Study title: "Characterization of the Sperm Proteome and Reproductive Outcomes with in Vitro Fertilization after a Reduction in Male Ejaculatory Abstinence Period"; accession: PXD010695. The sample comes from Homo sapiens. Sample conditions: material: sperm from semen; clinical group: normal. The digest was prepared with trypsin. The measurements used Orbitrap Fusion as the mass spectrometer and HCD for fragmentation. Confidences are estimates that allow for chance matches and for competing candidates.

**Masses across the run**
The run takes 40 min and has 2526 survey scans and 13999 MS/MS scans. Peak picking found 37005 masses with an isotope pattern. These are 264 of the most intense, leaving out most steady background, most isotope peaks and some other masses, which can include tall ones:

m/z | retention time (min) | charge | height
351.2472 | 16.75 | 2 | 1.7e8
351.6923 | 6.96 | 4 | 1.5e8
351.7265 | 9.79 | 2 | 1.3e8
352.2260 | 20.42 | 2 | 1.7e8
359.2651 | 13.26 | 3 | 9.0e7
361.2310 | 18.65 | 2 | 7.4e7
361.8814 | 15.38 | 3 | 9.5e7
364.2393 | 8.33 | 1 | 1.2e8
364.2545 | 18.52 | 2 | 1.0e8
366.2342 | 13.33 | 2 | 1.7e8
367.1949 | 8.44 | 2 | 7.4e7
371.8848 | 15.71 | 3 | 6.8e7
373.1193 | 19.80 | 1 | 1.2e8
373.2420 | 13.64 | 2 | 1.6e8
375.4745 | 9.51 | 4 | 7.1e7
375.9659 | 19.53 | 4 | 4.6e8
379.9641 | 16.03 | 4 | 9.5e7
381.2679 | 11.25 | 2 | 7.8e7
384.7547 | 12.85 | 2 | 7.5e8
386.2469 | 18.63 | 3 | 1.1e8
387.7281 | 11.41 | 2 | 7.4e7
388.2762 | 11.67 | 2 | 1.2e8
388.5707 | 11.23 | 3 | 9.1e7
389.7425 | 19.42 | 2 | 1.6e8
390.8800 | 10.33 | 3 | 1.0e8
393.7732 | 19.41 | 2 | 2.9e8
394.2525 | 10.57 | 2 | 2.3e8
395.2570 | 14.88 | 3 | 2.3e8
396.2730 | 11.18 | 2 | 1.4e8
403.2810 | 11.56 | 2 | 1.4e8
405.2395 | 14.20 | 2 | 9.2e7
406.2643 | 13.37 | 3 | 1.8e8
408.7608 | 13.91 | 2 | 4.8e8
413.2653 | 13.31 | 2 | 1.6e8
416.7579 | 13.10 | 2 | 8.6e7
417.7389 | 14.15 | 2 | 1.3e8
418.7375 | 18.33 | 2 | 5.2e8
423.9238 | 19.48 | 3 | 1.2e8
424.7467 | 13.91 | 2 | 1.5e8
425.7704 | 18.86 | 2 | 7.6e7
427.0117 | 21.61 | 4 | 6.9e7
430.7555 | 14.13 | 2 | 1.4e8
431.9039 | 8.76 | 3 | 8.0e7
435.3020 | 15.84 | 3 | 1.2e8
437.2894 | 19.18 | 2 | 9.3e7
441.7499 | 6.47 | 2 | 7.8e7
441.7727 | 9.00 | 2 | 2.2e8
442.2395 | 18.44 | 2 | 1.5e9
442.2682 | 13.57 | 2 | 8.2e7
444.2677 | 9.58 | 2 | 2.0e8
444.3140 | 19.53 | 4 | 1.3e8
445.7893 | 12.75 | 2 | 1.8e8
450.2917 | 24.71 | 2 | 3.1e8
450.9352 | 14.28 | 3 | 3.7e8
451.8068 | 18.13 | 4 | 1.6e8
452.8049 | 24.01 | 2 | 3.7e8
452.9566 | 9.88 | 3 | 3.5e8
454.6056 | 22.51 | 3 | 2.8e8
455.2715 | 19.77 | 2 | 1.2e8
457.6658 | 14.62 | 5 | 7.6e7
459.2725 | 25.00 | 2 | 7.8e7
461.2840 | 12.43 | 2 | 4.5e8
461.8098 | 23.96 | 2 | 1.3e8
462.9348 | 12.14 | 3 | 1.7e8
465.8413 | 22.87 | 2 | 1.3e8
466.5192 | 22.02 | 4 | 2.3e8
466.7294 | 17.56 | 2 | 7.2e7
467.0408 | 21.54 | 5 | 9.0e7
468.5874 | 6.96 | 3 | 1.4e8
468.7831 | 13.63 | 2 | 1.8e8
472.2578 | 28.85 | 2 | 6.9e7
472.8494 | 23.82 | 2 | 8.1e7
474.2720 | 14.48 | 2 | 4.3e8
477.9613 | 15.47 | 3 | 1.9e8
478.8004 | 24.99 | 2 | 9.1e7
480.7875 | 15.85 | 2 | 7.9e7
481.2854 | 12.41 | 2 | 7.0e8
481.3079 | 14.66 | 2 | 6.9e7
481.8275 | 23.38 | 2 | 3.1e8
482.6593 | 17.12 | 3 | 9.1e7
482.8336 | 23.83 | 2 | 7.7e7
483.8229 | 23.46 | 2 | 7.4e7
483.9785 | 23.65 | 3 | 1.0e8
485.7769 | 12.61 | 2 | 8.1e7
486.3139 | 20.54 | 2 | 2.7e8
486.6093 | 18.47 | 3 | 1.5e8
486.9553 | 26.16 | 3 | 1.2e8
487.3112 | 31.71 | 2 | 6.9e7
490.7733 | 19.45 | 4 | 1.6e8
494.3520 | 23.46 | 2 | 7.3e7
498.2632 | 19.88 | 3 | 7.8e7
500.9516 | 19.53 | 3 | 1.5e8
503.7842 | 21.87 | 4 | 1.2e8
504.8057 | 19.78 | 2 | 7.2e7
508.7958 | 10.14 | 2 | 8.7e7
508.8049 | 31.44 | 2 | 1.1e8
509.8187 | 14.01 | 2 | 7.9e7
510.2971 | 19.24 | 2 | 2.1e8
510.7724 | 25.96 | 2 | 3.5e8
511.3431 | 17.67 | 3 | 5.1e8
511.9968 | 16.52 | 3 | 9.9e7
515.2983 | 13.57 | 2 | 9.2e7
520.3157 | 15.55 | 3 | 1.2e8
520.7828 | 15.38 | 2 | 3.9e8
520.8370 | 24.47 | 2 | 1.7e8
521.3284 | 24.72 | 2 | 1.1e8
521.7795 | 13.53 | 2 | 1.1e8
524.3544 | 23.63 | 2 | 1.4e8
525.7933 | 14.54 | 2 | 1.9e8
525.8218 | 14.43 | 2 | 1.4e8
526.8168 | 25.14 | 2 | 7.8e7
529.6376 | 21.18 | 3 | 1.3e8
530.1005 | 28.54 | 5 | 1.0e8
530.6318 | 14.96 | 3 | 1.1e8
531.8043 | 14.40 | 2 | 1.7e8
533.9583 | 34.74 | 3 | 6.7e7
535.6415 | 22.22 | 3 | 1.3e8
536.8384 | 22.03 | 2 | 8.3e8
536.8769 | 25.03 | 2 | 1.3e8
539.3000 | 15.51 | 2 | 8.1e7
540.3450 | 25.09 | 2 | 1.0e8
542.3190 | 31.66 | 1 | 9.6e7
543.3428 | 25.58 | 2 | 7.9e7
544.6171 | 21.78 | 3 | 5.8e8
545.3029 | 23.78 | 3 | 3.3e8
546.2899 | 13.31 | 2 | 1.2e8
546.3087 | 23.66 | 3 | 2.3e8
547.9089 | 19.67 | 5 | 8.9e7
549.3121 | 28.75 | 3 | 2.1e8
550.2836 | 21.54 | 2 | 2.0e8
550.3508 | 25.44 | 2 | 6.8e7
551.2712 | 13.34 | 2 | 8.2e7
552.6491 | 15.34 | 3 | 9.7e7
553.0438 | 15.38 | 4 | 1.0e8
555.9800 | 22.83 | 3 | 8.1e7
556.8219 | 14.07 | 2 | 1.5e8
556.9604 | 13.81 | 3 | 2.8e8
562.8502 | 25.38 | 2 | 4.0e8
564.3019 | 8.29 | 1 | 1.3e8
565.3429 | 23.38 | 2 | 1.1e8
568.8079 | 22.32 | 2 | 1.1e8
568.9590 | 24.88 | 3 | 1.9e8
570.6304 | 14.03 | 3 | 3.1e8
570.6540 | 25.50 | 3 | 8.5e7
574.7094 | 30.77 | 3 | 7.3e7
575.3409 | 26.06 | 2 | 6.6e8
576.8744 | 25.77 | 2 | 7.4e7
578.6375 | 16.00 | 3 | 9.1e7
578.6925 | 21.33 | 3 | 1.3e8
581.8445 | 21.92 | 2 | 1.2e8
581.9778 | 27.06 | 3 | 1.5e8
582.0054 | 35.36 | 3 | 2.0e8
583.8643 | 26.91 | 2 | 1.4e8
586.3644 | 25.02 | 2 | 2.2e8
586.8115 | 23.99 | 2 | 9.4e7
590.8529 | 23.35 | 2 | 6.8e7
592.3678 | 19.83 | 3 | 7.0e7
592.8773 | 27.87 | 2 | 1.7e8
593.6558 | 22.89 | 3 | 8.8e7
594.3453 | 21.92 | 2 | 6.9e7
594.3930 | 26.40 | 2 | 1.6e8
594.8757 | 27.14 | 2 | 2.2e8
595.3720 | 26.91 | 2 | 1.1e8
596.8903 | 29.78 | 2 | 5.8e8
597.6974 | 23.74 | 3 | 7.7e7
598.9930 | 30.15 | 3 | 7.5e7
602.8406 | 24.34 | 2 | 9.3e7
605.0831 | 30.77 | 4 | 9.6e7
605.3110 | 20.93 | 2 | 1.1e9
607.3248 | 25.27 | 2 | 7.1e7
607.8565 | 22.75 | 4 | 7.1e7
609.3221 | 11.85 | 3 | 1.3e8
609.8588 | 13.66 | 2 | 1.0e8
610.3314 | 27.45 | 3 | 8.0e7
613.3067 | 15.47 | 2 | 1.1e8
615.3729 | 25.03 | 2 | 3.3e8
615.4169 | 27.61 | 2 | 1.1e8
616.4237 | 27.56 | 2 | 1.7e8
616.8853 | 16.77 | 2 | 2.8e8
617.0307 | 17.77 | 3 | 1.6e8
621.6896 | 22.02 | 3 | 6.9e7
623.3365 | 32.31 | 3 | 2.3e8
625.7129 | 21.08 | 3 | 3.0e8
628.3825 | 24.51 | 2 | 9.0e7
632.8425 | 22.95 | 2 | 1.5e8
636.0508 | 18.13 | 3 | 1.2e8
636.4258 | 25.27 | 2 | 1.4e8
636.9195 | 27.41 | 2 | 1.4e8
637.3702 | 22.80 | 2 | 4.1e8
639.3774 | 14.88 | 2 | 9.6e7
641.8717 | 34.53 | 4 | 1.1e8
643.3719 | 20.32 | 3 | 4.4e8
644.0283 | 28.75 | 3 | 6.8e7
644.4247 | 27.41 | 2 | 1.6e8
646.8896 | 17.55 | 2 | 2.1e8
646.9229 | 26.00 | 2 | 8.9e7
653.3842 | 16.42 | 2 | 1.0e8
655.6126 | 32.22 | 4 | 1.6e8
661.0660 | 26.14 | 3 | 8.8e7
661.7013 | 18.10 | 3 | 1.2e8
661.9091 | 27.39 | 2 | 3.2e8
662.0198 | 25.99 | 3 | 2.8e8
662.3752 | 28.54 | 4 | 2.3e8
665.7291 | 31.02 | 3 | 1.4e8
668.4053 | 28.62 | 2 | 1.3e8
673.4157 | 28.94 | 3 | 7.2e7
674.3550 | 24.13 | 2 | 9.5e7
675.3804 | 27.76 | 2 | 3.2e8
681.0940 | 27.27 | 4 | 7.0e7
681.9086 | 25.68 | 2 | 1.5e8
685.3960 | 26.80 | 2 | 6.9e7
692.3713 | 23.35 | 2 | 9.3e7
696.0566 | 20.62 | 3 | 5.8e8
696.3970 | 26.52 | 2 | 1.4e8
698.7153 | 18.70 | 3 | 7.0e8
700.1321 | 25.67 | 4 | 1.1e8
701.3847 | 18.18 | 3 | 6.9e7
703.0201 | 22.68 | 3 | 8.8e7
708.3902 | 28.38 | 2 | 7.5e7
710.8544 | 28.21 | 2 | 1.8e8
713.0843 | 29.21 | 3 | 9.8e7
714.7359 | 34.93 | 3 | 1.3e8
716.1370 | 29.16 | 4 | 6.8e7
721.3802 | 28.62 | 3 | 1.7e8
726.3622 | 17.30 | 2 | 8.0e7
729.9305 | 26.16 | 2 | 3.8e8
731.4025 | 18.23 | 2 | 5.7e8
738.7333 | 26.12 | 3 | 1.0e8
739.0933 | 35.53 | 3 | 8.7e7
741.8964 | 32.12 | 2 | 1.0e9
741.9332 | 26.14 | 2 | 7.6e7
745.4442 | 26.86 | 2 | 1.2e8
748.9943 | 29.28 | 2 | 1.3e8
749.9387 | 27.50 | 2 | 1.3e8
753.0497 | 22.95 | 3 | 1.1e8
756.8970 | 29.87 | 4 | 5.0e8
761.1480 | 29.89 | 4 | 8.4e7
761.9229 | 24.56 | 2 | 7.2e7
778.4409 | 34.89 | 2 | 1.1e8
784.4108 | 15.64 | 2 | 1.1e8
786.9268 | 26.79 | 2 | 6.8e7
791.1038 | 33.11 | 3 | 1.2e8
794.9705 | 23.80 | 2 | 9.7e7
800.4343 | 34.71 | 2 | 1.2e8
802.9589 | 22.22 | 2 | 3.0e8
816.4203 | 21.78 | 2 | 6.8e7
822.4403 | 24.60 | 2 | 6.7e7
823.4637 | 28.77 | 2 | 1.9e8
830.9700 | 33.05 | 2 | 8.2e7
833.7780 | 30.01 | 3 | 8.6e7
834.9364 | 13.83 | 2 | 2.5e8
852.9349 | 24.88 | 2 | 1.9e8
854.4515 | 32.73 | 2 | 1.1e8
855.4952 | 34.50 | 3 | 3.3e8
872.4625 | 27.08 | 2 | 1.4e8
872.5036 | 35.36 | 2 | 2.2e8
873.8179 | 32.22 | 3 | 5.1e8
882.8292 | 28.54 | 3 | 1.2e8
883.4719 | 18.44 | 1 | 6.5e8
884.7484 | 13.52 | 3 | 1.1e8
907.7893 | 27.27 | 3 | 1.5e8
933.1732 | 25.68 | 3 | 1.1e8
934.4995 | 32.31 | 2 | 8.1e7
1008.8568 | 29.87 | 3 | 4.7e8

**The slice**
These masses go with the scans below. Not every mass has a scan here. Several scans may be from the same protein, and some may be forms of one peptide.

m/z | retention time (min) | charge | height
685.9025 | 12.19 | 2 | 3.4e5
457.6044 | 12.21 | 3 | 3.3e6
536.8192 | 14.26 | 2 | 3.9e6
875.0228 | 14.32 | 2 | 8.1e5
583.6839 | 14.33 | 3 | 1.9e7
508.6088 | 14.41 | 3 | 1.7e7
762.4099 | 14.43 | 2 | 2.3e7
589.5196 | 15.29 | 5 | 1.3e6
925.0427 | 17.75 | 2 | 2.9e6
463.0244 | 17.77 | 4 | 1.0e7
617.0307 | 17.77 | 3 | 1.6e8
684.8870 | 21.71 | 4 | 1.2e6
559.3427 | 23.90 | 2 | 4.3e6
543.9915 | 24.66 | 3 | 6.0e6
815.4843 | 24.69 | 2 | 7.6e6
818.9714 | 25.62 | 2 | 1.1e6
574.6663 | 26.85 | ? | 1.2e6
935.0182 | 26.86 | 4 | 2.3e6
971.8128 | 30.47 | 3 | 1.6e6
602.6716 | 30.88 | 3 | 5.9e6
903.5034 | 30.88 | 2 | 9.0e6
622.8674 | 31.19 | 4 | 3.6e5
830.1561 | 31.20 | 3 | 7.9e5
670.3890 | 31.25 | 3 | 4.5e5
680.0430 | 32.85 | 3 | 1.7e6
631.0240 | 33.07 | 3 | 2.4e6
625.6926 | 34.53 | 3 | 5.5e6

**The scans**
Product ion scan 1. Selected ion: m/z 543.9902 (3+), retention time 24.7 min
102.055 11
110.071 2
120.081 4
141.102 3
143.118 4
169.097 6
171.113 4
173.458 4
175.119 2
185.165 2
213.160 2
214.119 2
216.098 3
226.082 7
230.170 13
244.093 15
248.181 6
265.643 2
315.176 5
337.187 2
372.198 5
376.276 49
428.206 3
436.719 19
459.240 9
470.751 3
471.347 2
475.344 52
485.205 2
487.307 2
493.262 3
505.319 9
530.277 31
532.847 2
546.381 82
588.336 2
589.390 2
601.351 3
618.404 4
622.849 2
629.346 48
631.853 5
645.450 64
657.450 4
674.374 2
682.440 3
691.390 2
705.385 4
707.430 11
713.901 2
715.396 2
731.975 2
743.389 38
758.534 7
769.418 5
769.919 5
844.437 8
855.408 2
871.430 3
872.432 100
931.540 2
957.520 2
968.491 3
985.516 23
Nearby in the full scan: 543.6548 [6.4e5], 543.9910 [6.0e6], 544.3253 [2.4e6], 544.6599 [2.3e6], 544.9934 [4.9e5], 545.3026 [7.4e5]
What each peak is:
immonium E	102.055
internal-AV-CO	143.118
internal-AV	171.113
internal-IV-CO	185.165
internal-IV	213.160
internal-VN	214.119
internal-NE-CO	216.098
internal-NE-H2O	226.082
cleaved tag	230.170
internal-NE	244.093
y(1)	376.276
b(2)	459.240
y(2)	475.344
b(3)	530.277
y(3)	546.381
a(4)	601.351
b(4)	629.346
y(4)	645.450
a(5)	715.396
b(5)	743.389
y(5)	758.534
a(6)	844.437
b(6)-NH3	855.408
b(6)	872.432
a(7)	957.520
b(7)-NH3	968.491
b(7)	985.516
Peptide: (tmt)-NDAVNEIVAVK(tmt) 99%
Protein: Prostate and testis expressed protein 1 (PATE1, Q8WXA2)

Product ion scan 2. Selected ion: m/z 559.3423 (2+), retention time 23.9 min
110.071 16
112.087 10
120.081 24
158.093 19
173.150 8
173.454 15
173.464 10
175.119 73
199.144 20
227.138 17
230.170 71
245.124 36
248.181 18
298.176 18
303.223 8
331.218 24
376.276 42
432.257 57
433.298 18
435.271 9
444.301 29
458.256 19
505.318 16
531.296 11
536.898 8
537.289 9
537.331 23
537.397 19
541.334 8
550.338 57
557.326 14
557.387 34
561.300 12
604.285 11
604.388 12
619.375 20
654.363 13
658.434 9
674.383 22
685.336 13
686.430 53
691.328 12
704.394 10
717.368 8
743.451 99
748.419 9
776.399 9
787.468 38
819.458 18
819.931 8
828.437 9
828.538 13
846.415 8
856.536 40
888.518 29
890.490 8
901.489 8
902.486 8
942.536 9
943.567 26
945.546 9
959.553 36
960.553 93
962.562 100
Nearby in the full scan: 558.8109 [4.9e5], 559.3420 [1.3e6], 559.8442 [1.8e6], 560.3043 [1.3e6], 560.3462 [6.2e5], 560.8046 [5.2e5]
What each peak is:
immonium R-NH3	112.087
y(1)-NH3	158.093
y(1)	175.119
cleaved tag	230.170
y(2)-NH3	245.124
a(1)	303.223
b(1)	331.218
y(4)	432.257
b(2)	444.301
prec-H2O^2	550.338
b(3)	557.387
y(5)	561.300
a(4)	658.434
y(6)	674.383
b(4)	686.430
b(5)	743.451
y(7)	787.468
a(6)	828.538
b(6)	856.536
b(7)	943.567
Peptide: (tmt)-TLLEGISR 99%
Protein: Calcium-binding tyrosine phosphorylation-regulated protein (CABYR, O75952)

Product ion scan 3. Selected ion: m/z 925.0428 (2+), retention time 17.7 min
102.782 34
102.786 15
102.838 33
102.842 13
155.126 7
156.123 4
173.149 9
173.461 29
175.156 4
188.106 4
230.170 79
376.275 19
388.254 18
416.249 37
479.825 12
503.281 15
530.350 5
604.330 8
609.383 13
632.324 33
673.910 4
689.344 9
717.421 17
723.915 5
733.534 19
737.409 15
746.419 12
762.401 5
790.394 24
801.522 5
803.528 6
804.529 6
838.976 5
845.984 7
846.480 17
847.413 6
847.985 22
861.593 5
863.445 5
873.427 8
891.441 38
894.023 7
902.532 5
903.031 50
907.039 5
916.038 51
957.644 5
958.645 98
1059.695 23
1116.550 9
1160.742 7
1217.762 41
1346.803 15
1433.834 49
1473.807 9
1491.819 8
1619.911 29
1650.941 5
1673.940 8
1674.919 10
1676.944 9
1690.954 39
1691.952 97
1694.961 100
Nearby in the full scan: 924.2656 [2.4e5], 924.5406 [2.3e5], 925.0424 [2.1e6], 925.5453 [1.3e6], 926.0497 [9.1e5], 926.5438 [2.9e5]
What each peak is:
cleaved tag	230.170
y(1)	376.275
a(1)	388.254
b(1)	416.249
b(2)	503.281
y(5)^2	530.350
a(3)	604.330
y(7)^2	609.383
b(3)	632.324
y(8)^2	673.910
b(4)	689.344
y(9)^2	717.421
y(2)	733.534
b(9)^2	737.409
a(5)	762.401
b(5)	790.394
y(3)	861.593
a(6)	863.445
b(6)-H2O	873.427
b(6)	891.441
prec-H2O^2	916.038
y(4)	958.645
y(5)	1059.695
b(8)	1116.550
y(6)	1160.742
y(7)	1217.762
y(8)	1346.803
y(9)	1433.834
b(9)	1473.807
Peptide: (tmt)-WSEGTTPQK(tmt)K(tmt) 99%
Protein: Calcium-binding tyrosine phosphorylation-regulated protein (CABYR, O75952)

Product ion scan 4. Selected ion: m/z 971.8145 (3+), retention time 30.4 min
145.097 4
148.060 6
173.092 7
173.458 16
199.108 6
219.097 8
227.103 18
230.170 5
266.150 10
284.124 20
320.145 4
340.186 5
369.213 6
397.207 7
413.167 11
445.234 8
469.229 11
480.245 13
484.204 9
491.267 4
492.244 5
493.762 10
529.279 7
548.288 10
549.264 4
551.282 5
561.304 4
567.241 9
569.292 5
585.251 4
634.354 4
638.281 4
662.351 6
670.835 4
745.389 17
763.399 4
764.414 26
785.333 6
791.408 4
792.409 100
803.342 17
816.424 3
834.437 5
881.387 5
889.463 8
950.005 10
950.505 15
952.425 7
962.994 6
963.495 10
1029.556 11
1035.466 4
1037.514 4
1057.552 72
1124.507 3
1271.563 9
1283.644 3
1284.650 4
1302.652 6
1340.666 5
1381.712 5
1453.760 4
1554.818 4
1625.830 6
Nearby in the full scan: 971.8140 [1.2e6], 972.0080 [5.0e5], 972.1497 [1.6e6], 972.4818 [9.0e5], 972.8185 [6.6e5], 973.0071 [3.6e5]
What each peak is:
y(1)	148.060
y(2)	219.097
cleaved tag	230.170
internal-PPA	266.150
internal-PEG	284.124
y(3)	320.145
internal-PEI	340.186
internal-PEGL	397.207
internal-EPEG	413.167
internal-PEIE	469.229
b(3)	491.267
internal-PPAPE	492.244
b(4)	548.288
internal-PPAPEG	549.264
internal-PEGLTA	569.292
a(6)	764.414
b(6)	792.409
b(7)	889.463
a(9)	1029.556
b(9)	1057.552
b(11)	1283.644
b(11)+i	1284.650
b(12)	1340.666
b(13)	1453.760
b(15)	1625.830
Peptide: (tmt)-SSSGPFPPAPEGLTAPEIEPEGESTAE at M+1 90%
Protein: Calcium-binding tyrosine phosphorylation-regulated protein (CABYR, O75952)

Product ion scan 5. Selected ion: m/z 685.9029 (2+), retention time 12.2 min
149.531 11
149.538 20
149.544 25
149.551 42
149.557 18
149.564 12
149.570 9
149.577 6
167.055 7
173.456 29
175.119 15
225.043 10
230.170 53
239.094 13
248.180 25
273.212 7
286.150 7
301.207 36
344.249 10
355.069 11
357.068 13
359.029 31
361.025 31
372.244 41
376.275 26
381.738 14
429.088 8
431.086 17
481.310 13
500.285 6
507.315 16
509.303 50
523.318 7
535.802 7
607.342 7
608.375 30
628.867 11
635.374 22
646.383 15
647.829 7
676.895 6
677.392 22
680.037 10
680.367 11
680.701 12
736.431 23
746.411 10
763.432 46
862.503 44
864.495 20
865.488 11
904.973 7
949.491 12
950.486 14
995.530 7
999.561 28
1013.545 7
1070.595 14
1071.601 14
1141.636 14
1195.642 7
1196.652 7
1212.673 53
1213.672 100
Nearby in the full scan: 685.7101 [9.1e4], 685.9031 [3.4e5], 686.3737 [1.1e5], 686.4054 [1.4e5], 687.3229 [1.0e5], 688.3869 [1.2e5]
What each peak is:
cleaved tag	230.170
a(1)	273.212
b(1)	301.207
a(2)	344.249
b(2)	372.244
y(1)	376.275
a(3)	481.310
y(6)^2	500.285
y(2)	507.315
b(3)	509.303
y(7)^2	535.802
b(4)	608.375
y(3)	635.374
prec-H2O^2	676.895
prec-NH3^2	677.392
b(5)	736.431
y(4)-NH3	746.411
y(4)	763.432
y(5)	862.503
b(6)	864.495
b(7)	995.530
y(6)	999.561
y(7)	1070.595
y(7)+i	1071.601
Peptide: (tmt)-AAHVQQMK(tmt) 99%
Protein: Protein unc-13 homolog B (UNC13B, O14795)

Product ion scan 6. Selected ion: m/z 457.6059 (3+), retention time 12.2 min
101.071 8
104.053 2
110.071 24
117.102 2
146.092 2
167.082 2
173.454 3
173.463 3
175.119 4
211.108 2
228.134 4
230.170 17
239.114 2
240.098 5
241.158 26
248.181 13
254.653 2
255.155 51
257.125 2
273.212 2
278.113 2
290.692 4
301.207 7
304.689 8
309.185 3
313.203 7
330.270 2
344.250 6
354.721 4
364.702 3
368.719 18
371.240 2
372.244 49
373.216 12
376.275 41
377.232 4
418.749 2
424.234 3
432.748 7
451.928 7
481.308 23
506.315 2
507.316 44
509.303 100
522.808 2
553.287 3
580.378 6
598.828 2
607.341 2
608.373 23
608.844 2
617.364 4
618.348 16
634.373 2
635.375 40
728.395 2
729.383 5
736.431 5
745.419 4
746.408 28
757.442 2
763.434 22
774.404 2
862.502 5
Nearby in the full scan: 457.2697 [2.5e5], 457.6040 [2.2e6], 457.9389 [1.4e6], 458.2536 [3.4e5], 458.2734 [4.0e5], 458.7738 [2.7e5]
The same neutral mass as scan 5, at another charge and at about the same time. Recurring here: scan 5's b(3), b(4), b(5), y(1), y(2), y(3), y(4) and y(5).
What each peak is:
immonium Q	101.071
immonium M	104.053
immonium H	110.071
internal-VQ	228.134
cleaved tag	230.170
b(3)^2	255.155
internal-QQ	257.125
a(1)	273.212
b(1)	301.207
b(4)^2	304.689
a(2)	344.250
b(5)^2	368.719
b(2)	372.244
y(1)	376.275
b(6)-NH3^2	424.234
b(6)^2	432.748
prec-NH3^3	451.928
a(3)	481.308
y(2)	507.316
b(3)	509.303
a(4)	580.378
b(4)	608.373
y(3)-H2O	617.364
y(3)-NH3	618.348
y(3)	635.375
b(5)	736.431
y(4)-H2O	745.419
y(4)-NH3	746.408
y(4)	763.434
y(5)	862.502
Peptide: (tmt)-AAHVQQMK(tmt) 99%
Protein: Protein unc-13 homolog B (UNC13B, O14795)

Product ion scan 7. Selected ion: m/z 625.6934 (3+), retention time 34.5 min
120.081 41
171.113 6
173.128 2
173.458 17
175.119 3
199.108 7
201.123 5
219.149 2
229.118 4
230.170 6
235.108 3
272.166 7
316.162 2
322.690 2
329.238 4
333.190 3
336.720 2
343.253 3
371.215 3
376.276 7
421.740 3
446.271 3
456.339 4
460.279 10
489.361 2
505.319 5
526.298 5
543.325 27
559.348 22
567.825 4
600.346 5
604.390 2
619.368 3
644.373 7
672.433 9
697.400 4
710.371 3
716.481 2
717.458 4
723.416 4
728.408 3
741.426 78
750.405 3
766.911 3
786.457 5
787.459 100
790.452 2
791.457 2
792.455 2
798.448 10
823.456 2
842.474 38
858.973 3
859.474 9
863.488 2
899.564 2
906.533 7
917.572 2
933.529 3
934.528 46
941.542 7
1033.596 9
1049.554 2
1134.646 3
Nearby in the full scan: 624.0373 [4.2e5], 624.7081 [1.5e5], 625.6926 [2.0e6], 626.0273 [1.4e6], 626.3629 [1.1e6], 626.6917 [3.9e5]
What each peak is:
immonium F	120.081
internal-LG	171.113
internal-VT-CO	173.128
y(1)	175.119
internal-TP	199.108
internal-VT	201.123
internal-LD	229.118
cleaved tag	230.170
y(5)^2	272.166
y(3)-NH3	316.162
y(6)^2	322.690
b(1)	329.238
y(3)	333.190
y(7)^2	371.215
y(8)^2	421.740
y(4)	446.271
b(2)	460.279
y(5)-NH3	526.298
y(5)	543.325
b(3)	559.348
y(6)	644.373
b(4)	672.433
y(7)-H2O	723.416
y(7)	741.426
b(5)	787.459
y(8)	842.474
a(6)	906.533
b(6)	934.528
y(9)	941.542
b(7)	1033.596
b(8)	1134.646
Peptide: (tmt)-VMVLDFVTPTPLGTR 99%
Protein: Thioredoxin reductase 1, cytoplasmic (TXNRD1, Q16881)

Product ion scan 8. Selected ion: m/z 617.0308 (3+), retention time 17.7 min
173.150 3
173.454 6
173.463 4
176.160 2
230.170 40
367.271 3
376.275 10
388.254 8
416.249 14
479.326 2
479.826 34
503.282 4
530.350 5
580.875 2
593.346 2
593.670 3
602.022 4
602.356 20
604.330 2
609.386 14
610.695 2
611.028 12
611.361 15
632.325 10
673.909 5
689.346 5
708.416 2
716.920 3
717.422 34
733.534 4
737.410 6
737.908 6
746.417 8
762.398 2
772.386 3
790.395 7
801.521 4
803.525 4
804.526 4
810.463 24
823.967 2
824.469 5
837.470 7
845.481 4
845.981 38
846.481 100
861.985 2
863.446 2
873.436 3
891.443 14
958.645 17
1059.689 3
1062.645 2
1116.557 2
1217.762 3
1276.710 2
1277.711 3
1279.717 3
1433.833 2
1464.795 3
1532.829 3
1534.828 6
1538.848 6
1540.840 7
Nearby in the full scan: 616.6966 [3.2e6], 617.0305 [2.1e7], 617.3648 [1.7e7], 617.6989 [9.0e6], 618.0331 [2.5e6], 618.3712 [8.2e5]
Same neutral mass as scan 3, at another charge and at about the same time. Recurring here: scan 3's y(4), y(5), y(5)^2, y(7), y(7)^2, y(8)^2, y(9) and y(9)^2.
What each peak is:
cleaved tag	230.170
y(2)^2	367.271
y(1)	376.275
a(1)	388.254
b(1)	416.249
y(4)^2	479.826
b(2)	503.282
y(5)^2	530.350
y(6)^2	580.875
a(3)	604.330
y(7)^2	609.386
prec-H2O^3	611.028
prec-NH3^3	611.361
b(3)	632.325
y(8)^2	673.909
b(4)	689.346
y(9)-H2O^2	708.416
y(9)^2	717.422
y(2)	733.534
b(9)^2	737.410
b(9)^2+i	737.908
a(5)	762.398
b(5)-H2O	772.386
b(5)	790.395
a(6)	863.446
b(6)-H2O	873.436
b(6)	891.443
y(4)	958.645
y(5)	1059.689
b(8)	1116.557
y(7)	1217.762
y(9)	1433.833
Peptide: (tmt)-WSEGTTPQK(tmt)K(tmt) 99%
Protein: Calcium-binding tyrosine phosphorylation-regulated protein (CABYR, O75952)

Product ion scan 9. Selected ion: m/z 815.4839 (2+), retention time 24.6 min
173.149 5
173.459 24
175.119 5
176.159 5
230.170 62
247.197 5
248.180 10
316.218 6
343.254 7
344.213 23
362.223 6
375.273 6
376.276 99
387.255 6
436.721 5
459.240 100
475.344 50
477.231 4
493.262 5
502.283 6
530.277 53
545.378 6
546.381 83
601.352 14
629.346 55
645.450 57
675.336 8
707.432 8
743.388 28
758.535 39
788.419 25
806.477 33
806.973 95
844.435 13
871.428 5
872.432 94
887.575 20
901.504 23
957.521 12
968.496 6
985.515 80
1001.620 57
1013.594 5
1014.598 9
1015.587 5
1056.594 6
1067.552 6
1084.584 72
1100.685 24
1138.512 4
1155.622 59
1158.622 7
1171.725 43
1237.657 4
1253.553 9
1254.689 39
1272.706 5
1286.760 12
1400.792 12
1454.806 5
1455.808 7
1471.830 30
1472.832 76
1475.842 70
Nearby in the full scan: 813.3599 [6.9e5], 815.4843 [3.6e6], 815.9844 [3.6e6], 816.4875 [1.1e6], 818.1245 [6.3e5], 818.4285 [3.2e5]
The same neutral mass as scan 1, in a different charge state and at about the same time. Recurring here: that scan's b(5), b(6), b(7), y(1), y(2), y(3), y(4) and y(5).
What each peak is:
cleaved tag	230.170
a(1)	316.218
b(1)	344.213
y(1)	376.276
b(2)	459.240
y(2)	475.344
a(3)	502.283
b(3)	530.277
y(3)	546.381
a(4)	601.352
b(4)	629.346
y(4)	645.450
b(5)	743.388
y(5)	758.535
prec-H2O^2	806.477
prec-NH3^2	806.973
a(6)	844.435
b(6)	872.432
y(6)	887.575
a(7)	957.521
b(7)-NH3	968.496
b(7)	985.515
y(7)	1001.620
a(8)	1056.594
b(8)-NH3	1067.552
b(8)	1084.584
y(8)	1100.685
b(9)	1155.622
y(9)	1171.725
b(10)-NH3	1237.657
b(10)	1254.689
y(10)	1286.760
Peptide: (tmt)-NDAVNEIVAVK(tmt) 99%
Protein: Prostate and testis expressed protein 1 (PATE1, Q8WXA2)

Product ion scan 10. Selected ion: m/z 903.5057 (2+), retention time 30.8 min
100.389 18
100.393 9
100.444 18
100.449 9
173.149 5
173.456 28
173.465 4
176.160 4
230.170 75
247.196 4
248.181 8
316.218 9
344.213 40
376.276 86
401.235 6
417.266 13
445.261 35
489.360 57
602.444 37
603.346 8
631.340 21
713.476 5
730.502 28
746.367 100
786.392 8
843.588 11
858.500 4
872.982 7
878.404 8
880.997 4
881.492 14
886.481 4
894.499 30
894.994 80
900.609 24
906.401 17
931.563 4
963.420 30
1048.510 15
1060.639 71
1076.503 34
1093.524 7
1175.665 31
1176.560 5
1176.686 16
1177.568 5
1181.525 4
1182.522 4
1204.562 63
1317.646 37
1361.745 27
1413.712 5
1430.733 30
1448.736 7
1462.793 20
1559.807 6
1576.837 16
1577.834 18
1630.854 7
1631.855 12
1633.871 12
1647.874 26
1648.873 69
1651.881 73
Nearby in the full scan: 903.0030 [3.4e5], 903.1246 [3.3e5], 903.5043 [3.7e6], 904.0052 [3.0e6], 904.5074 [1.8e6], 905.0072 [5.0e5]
What each peak is:
cleaved tag	230.170
a(1)	316.218
b(1)	344.213
y(1)	376.276
a(2)	417.266
b(2)	445.261
y(2)	489.360
y(3)	602.444
a(3)	603.346
b(3)	631.340
y(4)-NH3	713.476
y(4)	730.502
b(4)	746.367
y(5)	843.588
a(5)	878.404
prec-H2O^2	894.499
prec-NH3^2	894.994
y(6)	900.609
b(5)	906.401
b(6)	963.420
a(7)	1048.510
y(7)	1060.639
b(7)	1076.503
y(8)	1175.665
a(8)	1176.560
a(8)+i	1177.568
b(8)	1204.562
b(9)	1317.646
y(9)	1361.745
b(10)-NH3	1413.712
b(10)	1430.733
y(10)	1462.793
Peptide: (tmt)-NTWDC(cam)GLQILK(tmt) 99%
Protein: Tricarboxylate transport protein, mitochondrial (SLC25A1, P53007)

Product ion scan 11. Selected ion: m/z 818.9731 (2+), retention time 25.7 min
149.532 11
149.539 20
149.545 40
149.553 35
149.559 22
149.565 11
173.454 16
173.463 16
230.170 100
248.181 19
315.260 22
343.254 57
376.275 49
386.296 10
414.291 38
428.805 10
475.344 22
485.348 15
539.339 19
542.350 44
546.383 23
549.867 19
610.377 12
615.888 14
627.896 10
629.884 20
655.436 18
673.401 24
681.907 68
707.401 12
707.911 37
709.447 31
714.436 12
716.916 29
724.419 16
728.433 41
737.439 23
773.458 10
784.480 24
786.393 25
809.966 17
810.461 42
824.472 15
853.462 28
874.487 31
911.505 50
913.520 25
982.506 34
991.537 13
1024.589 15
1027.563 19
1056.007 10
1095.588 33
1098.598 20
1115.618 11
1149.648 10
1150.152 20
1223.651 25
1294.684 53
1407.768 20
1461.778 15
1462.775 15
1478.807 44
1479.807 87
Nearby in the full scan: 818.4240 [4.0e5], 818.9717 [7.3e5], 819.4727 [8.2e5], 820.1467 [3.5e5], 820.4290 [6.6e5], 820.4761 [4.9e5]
What each peak is:
cleaved tag	230.170
a(1)	315.260
b(1)	343.254
a(2)	386.296
b(2)	414.291
y(2)	539.339
b(3)	542.350
y(3)	610.377
b(4)	655.436
y(4)	724.419
b(9)^2	728.433
b(5)	784.480
prec-H2O^2	809.966
prec-NH3^2	810.461
y(5)	853.462
b(6)	913.520
y(6)	982.506
b(7)	1027.563
y(7)	1095.588
b(8)	1098.598
y(8)	1223.651
y(9)	1294.684
Peptide: (tmt)-LAQLEENAK(tmt)Y 99%
Protein: Calcium-binding tyrosine phosphorylation-regulated protein (CABYR, O75952)

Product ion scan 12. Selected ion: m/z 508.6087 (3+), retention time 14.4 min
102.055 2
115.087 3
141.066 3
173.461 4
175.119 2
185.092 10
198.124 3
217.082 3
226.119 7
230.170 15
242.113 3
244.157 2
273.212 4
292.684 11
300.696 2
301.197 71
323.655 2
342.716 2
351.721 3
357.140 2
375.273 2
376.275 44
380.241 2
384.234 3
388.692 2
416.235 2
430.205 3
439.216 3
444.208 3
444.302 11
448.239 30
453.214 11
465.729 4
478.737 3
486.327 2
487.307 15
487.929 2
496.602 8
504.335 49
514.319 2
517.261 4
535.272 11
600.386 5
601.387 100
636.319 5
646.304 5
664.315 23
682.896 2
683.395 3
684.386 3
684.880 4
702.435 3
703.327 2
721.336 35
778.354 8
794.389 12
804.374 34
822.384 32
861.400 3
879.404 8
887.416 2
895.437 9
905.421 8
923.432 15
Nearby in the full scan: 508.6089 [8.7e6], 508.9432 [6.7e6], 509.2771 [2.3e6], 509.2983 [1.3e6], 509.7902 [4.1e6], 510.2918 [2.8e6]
What each peak is:
immonium E	102.055
internal-PQ-CO	198.124
internal-SE	217.082
internal-PQ	226.119
cleaved tag	230.170
y(2)-NH3^2	244.157
y(3)-NH3^2	292.684
y(3)^2	301.197
y(4)-H2O^2	342.716
y(4)^2	351.721
y(1)	376.275
b(1)	448.239
y(2)-H2O	486.327
y(2)-NH3	487.307
y(2)	504.335
b(2)-H2O	517.261
b(2)	535.272
y(3)	601.387
a(3)	636.319
b(3)-H2O	646.304
b(3)	664.315
y(4)	702.435
b(4)-H2O	703.327
b(4)	721.336
a(5)	794.389
b(5)-H2O	804.374
b(5)	822.384
a(6)	895.437
b(6)-H2O	905.421
b(6)	923.432
Peptide: (tmt)-W(diox)SEGTTPQK(tmt) 90%
Protein: Calcium-binding tyrosine phosphorylation-regulated protein (CABYR, O75952)

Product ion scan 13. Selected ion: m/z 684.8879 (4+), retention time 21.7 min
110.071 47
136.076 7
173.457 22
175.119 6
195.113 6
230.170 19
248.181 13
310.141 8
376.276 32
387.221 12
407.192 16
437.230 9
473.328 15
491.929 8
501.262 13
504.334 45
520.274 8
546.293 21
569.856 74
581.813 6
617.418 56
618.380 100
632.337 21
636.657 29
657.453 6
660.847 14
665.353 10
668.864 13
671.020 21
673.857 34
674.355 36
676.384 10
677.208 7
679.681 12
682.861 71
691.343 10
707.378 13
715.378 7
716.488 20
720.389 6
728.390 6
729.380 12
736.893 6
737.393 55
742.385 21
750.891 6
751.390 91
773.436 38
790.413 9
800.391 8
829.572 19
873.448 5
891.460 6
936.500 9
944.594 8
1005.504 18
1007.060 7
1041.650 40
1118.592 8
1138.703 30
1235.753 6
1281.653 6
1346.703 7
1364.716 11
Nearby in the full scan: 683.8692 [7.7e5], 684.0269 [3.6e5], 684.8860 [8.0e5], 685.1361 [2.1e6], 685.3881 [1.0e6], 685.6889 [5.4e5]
What each peak is:
immonium H	110.071
internal-PP	195.113
cleaved tag	230.170
internal-PPD	310.141
y(1)	376.276
internal-PPPD	407.192
b(9)^3	501.262
y(2)	504.334
internal-PPPDL	520.274
b(5)^2	546.293
y(8)^2	569.856
b(6)^2	581.813
y(3)	617.418
y(9)^2	618.380
b(7)^2	632.337
b(13)^3	636.657
b(8)-H2O^2	673.857
b(14)^3	674.355
b(8)^2	682.861
b(15)^3	707.378
y(4)	716.488
b(9)-H2O^2	742.385
b(9)^2	751.390
y(5)	829.572
y(15)-H2O^2	936.500
y(6)	944.594
y(7)	1041.650
y(8)	1138.703
y(9)	1235.753
b(8)-H2O	1346.703
b(8)	1364.716
Peptide: (tmt)-EMK(tmt)EDATTHPPPDLVLQK(tmt) 99%
Protein: Protein unc-13 homolog B (UNC13B, O14795)

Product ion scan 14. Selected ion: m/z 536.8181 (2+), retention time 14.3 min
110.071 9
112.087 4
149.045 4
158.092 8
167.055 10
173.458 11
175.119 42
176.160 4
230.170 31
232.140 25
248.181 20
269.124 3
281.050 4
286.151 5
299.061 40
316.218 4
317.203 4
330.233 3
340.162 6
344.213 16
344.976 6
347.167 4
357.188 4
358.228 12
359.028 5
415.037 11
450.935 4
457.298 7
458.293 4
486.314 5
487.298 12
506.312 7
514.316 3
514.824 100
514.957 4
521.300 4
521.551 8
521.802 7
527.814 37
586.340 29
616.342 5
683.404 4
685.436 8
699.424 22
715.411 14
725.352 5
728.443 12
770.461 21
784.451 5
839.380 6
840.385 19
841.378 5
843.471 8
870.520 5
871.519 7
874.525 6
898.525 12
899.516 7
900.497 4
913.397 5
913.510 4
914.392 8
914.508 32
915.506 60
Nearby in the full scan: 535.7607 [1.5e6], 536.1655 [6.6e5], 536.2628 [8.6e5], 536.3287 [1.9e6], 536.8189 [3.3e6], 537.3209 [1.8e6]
What each peak is:
immonium R-NH3	112.087
y(1)-NH3	158.092
y(1)	175.119
cleaved tag	230.170
y(2)-NH3	286.151
a(1)	330.233
y(3)-NH3	357.188
b(1)	358.228
b(2)	457.298
y(4)	487.298
prec-H2O^2	527.814
b(3)	586.340
y(5)	616.342
b(4)	699.424
y(6)	715.411
b(5)	770.461
a(6)	870.520
b(6)	898.525
Peptide: (tmt)-QVEIAQR 99%
Protein: Argininosuccinate synthase (ASS1, P00966)

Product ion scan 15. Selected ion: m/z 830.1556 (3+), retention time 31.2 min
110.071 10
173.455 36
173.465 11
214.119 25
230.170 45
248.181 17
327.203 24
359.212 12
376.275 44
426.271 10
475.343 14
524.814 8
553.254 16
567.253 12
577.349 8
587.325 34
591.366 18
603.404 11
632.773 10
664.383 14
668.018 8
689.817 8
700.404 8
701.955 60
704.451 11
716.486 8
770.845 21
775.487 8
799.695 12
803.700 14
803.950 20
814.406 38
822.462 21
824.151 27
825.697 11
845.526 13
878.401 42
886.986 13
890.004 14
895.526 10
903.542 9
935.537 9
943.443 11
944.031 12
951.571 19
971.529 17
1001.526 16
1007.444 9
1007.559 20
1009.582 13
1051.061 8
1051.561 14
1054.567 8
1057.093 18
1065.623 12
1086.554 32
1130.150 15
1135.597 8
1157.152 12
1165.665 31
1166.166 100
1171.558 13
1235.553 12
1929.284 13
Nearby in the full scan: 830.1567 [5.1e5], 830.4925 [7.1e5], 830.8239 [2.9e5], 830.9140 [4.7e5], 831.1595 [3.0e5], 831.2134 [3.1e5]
What each peak is:
cleaved tag	230.170
b(1)	359.212
y(1)	376.275
y(2)	475.343
b(3)	587.325
y(3)	603.404
b(4)	700.404
y(8)^2	701.955
y(4)	716.486
b(11)^2	822.462
prec-H2O^3	824.151
y(5)	845.526
b(12)^2	886.986
y(13)^2	951.571
b(7)	971.529
b(14)^2	1007.559
b(15)^2	1057.093
y(15)^2	1065.623
b(8)	1086.554
Peptide: (tmt)-ELDLEAADSLK(tmt)ELQVK(tmt) 99%
Protein: Protein unc-13 homolog B (UNC13B, O14795)

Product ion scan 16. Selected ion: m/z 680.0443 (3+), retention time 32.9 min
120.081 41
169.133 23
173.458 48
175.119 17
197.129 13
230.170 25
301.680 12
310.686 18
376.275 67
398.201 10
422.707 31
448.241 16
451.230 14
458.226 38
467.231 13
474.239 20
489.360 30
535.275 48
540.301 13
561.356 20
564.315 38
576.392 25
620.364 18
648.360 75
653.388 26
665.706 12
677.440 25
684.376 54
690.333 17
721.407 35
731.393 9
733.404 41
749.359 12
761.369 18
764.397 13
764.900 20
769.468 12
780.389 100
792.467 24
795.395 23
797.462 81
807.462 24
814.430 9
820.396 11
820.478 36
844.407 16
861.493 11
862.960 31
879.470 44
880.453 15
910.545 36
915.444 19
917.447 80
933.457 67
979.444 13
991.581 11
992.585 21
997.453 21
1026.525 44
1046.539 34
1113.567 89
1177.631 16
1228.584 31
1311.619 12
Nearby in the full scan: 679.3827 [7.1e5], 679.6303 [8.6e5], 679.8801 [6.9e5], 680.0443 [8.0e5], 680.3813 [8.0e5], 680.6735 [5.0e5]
What each peak is:
cleaved tag	230.170
y(1)	376.275
y(2)	489.360
y(3)	576.392
y(4)	677.440
b(4)	690.333
b(5)	761.369
y(5)	792.467
b(6)-H2O	844.407
y(6)-H2O	861.493
b(7)-H2O	915.444
b(7)	933.457
y(7)	992.585
b(8)	1046.539
Peptide: (tmt)-MEAEATALLSDTSLK(tmt) 99%
Protein: Calcium-binding tyrosine phosphorylation-regulated protein (CABYR, O75952)

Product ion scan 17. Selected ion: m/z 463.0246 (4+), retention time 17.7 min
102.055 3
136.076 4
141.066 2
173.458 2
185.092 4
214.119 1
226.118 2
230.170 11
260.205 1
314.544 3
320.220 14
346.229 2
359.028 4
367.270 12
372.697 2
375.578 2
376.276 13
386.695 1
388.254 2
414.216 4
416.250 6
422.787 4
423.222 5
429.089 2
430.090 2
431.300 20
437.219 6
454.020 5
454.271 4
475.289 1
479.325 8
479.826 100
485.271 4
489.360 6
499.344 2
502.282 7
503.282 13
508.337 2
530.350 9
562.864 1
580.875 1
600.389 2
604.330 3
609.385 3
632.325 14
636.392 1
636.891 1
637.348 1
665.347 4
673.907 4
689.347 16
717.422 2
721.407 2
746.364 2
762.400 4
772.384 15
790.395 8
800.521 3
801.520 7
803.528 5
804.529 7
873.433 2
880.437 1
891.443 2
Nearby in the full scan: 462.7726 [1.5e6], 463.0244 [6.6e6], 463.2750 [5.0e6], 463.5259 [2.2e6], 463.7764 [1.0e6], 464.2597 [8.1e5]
Same neutral mass as scan 8, in a different charge state and at about the same time. Shared peaks include scan 8's y(1), y(2)^2, y(4)^2, y(5)^2, y(6)^2, y(7)^2, y(8)^2 and y(9)^2.
What each peak is:
immonium E	102.055
internal-PQ	226.118
cleaved tag	230.170
y(4)^3	320.220
y(2)^2	367.270
y(1)	376.276
a(1)	388.254
b(1)	416.250
y(3)-NH3^2	422.787
y(3)^2	431.300
a(2)	475.289
y(4)^2	479.826
b(2)-H2O	485.271
b(2)	503.282
y(5)^2	530.350
y(6)^2	580.875
a(3)	604.330
y(7)^2	609.385
b(3)	632.325
y(8)^2	673.907
b(4)	689.347
y(9)^2	717.422
a(5)	762.400
b(5)-H2O	772.384
b(5)	790.395
b(6)-H2O	873.433
b(6)	891.443
Peptide: (tmt)-WSEGTTPQK(tmt)K(tmt) 99%
Protein: Calcium-binding tyrosine phosphorylation-regulated protein (CABYR, O75952)

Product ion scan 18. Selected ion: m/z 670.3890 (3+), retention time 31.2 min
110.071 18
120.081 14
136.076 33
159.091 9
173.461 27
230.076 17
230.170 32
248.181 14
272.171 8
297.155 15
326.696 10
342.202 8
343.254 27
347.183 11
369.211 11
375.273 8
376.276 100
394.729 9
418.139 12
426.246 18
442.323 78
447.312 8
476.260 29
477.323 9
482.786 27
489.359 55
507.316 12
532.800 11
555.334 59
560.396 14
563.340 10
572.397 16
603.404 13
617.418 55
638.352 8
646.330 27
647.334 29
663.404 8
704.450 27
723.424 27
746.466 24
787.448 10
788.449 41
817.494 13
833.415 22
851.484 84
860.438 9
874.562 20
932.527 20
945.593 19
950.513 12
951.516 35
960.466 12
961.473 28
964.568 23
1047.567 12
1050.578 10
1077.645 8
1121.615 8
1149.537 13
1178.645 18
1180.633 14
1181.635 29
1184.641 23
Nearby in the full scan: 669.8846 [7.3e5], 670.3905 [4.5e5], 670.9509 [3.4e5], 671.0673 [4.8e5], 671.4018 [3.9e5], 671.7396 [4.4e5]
What each peak is:
cleaved tag	230.170
internal-PAQ	297.155
internal-LLD	342.202
y(1)	376.276
y(2)	489.359
b(3)	555.334
y(3)	560.396
y(4)	617.418
internal-PAQLLD	638.352
b(5)	723.424
y(5)	746.466
y(6)	817.494
b(6)	851.484
y(7)	932.527
b(7)	964.568
b(8)	1077.645
Peptide: (tmt)-PEVPAQLLDAEGAIK(tmt) 90%
Protein: Calcium-binding tyrosine phosphorylation-regulated protein (CABYR, O75952)

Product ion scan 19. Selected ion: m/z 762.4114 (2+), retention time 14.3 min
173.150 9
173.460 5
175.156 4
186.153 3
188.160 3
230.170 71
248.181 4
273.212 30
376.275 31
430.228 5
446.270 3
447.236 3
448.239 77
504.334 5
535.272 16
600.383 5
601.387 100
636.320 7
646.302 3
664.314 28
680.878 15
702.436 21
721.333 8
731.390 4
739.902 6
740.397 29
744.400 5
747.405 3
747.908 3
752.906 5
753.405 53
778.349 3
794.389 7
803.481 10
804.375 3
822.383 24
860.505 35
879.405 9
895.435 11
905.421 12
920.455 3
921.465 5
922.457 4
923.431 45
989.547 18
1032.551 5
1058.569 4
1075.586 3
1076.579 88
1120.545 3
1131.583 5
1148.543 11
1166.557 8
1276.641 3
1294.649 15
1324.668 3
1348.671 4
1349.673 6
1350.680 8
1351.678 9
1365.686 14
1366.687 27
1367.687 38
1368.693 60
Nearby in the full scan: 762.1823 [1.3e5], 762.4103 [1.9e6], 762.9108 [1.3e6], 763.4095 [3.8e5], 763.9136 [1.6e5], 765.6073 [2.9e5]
The same neutral mass as scan 12, in a different charge state and at about the same time. Shared peaks include that scan's b(3), b(4), b(5), b(6), y(1), y(2), y(3) and y(4).
What each peak is:
cleaved tag	230.170
y(1)	376.275
b(1)	448.239
y(2)	504.334
b(2)	535.272
y(3)	601.387
a(3)	636.320
b(3)-H2O	646.302
b(3)	664.314
y(4)	702.436
b(4)	721.333
prec-H2O^2	753.405
a(5)	794.389
y(5)	803.481
b(5)-H2O	804.375
b(5)	822.383
y(6)	860.505
a(6)	895.435
b(6)-H2O	905.421
b(6)	923.431
y(7)	989.547
y(8)-H2O	1058.569
y(8)	1076.579
a(8)	1120.545
b(8)	1148.543
Peptide: (tmt)-W(diox)SEGTTPQK(tmt) 90%
Protein: Calcium-binding tyrosine phosphorylation-regulated protein (CABYR, O75952)

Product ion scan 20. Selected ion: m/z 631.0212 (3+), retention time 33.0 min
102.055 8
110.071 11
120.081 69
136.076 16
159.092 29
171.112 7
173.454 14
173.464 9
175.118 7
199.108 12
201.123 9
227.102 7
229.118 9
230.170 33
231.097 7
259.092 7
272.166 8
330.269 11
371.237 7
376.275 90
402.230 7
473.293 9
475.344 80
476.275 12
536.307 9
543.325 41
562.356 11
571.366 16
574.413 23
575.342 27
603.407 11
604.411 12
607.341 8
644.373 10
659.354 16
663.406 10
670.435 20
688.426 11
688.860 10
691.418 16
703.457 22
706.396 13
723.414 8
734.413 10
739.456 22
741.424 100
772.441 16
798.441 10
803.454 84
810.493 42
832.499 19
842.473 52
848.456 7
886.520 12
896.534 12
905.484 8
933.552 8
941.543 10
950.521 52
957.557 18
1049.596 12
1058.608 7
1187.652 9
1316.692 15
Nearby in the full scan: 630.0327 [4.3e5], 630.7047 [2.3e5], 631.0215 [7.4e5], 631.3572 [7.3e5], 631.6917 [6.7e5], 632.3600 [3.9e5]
Compared with scan 7, the neutral mass is about 15.98 Da heavier. Shared peaks include scan 7's y(1), y(5), y(5)^2, y(6), y(7), y(8) and y(9). Moved by the same mass: scan 7's b(2) to 476.275, b(3) to 575.342, b(4) to 688.426, b(5) to 803.454, b(6) to 950.521.
What each peak is:
immonium F	120.081
y(1)	175.118
cleaved tag	230.170
y(5)^2	272.166
b(2)	476.275
y(5)	543.325
b(3)	575.342
y(6)	644.373
b(4)	688.426
y(7)-H2O	723.414
b(5)-CH4SO	739.456
y(7)	741.424
b(5)	803.454
y(8)	842.473
b(6)-CH4SO	886.520
y(9)	941.543
b(6)	950.521
b(7)	1049.596
Peptide: (tmt)-VM(ox)VLDFVTPTPLGTR 99%
Protein: Thioredoxin reductase 1, cytoplasmic (TXNRD1, Q16881)

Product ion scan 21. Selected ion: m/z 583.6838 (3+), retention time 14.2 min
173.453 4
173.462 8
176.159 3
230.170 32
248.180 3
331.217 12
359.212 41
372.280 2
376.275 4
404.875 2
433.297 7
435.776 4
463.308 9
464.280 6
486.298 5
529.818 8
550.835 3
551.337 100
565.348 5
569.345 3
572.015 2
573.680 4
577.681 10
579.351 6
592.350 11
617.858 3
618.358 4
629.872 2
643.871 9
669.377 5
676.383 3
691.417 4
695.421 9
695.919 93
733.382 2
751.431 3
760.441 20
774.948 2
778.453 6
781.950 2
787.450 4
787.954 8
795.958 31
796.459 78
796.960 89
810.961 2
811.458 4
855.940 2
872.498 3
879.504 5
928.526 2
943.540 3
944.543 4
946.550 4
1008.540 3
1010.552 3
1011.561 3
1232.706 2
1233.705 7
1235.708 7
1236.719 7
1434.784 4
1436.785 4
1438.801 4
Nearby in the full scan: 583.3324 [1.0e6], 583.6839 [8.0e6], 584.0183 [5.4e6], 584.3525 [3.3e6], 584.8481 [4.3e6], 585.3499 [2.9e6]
What each peak is:
cleaved tag	230.170
a(1)	331.217
b(1)	359.212
y(1)	376.275
b(4)^2	435.776
y(2)	463.308
y(9)^3	464.280
b(5)^2	486.298
b(6)^2	529.818
prec-H2O^3	577.681
b(7)^2	579.351
y(3)	592.350
b(8)^2	643.871
y(4)	691.417
y(9)^2	695.919
y(5)-H2O	760.441
y(5)	778.453
y(6)	879.504
Peptide: (tmt)-EPGK(tmt)TSVESK(tmt) 99%
Protein: Calcium-binding tyrosine phosphorylation-regulated protein (CABYR, O75952)

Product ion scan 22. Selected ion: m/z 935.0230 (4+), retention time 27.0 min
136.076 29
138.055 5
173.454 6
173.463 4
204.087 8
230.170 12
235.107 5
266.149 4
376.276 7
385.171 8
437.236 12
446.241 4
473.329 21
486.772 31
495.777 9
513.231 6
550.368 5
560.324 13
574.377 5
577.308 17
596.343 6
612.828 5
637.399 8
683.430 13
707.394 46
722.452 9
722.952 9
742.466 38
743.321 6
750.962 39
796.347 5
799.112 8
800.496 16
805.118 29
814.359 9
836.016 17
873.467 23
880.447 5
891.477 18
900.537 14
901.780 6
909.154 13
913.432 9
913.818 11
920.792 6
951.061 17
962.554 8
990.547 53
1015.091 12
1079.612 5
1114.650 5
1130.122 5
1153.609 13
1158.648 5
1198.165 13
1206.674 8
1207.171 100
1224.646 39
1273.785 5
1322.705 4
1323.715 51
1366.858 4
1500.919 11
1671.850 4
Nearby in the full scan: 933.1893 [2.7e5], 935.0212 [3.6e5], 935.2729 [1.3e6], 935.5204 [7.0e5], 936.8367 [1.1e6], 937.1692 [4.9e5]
What each peak is:
immonium Y	136.076
cleaved tag	230.170
internal-YA	235.107
y(1)	376.276
internal-PGTE	385.171
y(2)	473.329
internal-PGTEQ	513.231
y(6)^2	550.368
b(3)	560.324
y(3)	574.377
y(8)^2	637.399
b(4)	707.394
y(10)^2	722.452
y(10)^2+i	722.952
y(5)	742.466
y(11)^2	750.962
y(12)^2	800.496
y(20)^3	805.118
y(13)^2	836.016
b(6)-H2O	873.467
b(6)	891.477
y(14)^2	900.537
y(15)^2	951.061
a(7)	962.554
b(7)	990.547
y(16)^2	1015.091
y(17)^2	1079.612
b(8)	1153.609
y(19)^2	1158.648
y(20)-H2O^2	1198.165
y(20)^2	1207.171
b(9)	1224.646
y(8)	1273.785
b(10)	1323.715
y(11)	1500.919
Peptide: (tmt)-TTQFPSVYAVPGTEQTEAVGGLSSK(tmt)PATPK(tmt) at M+1 90%
Protein: Calcium-binding tyrosine phosphorylation-regulated protein (CABYR, O75952)

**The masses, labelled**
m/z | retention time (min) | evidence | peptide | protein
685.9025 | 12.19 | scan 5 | (tmt)-AAHVQQMK(tmt) | UNC13B
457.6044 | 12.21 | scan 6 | (tmt)-AAHVQQMK(tmt) | UNC13B
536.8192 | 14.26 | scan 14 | (tmt)-QVEIAQR | ASS1
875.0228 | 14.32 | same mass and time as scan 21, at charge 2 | (tmt)-EPGK(tmt)TSVESK(tmt) | CABYR
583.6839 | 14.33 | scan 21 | (tmt)-EPGK(tmt)TSVESK(tmt) | CABYR
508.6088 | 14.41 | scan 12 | (tmt)-W(diox)SEGTTPQK(tmt) | CABYR
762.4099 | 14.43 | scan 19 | (tmt)-W(diox)SEGTTPQK(tmt) | CABYR
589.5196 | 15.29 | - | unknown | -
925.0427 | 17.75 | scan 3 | (tmt)-WSEGTTPQK(tmt)K(tmt) | CABYR
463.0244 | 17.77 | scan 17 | (tmt)-WSEGTTPQK(tmt)K(tmt) | CABYR
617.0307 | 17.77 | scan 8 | (tmt)-WSEGTTPQK(tmt)K(tmt) | CABYR
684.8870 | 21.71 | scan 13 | (tmt)-EMK(tmt)EDATTHPPPDLVLQK(tmt) | UNC13B
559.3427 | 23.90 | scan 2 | (tmt)-TLLEGISR | CABYR
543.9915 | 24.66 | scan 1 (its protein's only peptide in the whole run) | (tmt)-NDAVNEIVAVK(tmt) | PATE1 (rests on one peptide)
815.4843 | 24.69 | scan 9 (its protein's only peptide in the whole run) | (tmt)-NDAVNEIVAVK(tmt) | PATE1 (rests on one peptide)
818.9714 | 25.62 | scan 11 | (tmt)-LAQLEENAK(tmt)Y | CABYR
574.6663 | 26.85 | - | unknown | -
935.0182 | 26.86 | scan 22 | (tmt)-TTQFPSVYAVPGTEQTEAVGGLSSK(tmt)PATPK(tmt) at M+1 | CABYR
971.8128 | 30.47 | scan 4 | (tmt)-SSSGPFPPAPEGLTAPEIEPEGESTAE at M+1 | CABYR
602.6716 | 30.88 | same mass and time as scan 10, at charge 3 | (tmt)-NTWDC(cam)GLQILK(tmt) | SLC25A1
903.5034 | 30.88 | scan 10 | (tmt)-NTWDC(cam)GLQILK(tmt) | SLC25A1
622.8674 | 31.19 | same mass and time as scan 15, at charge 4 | (tmt)-ELDLEAADSLK(tmt)ELQVK(tmt) | UNC13B
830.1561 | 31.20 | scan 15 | (tmt)-ELDLEAADSLK(tmt)ELQVK(tmt) | UNC13B
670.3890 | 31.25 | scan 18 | (tmt)-PEVPAQLLDAEGAIK(tmt) | CABYR
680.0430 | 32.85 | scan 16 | (tmt)-MEAEATALLSDTSLK(tmt) | CABYR
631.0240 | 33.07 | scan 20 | (tmt)-VM(ox)VLDFVTPTPLGTR | TXNRD1
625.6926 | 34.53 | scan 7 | (tmt)-VMVLDFVTPTPLGTR | TXNRD1

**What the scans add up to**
- Scans 2, 3, 4, 8, 11, 12, 16, 17, 18, 19, 21 and 22: 9 peptides of Calcium-binding tyrosine phosphorylation-regulated protein (CABYR, O75952). These scans cover residues 16-23, 70-79, 85-94, 119-148, 365-374, 379-393, 396-410 and 467-493 of its 493 residues.
- Scans 5, 6, 13 and 15: 3 peptides of Protein unc-13 homolog B (UNC13B, O14795). These scans cover residues 333-350, 578-585 and 1195-1210 of its 1591 residues.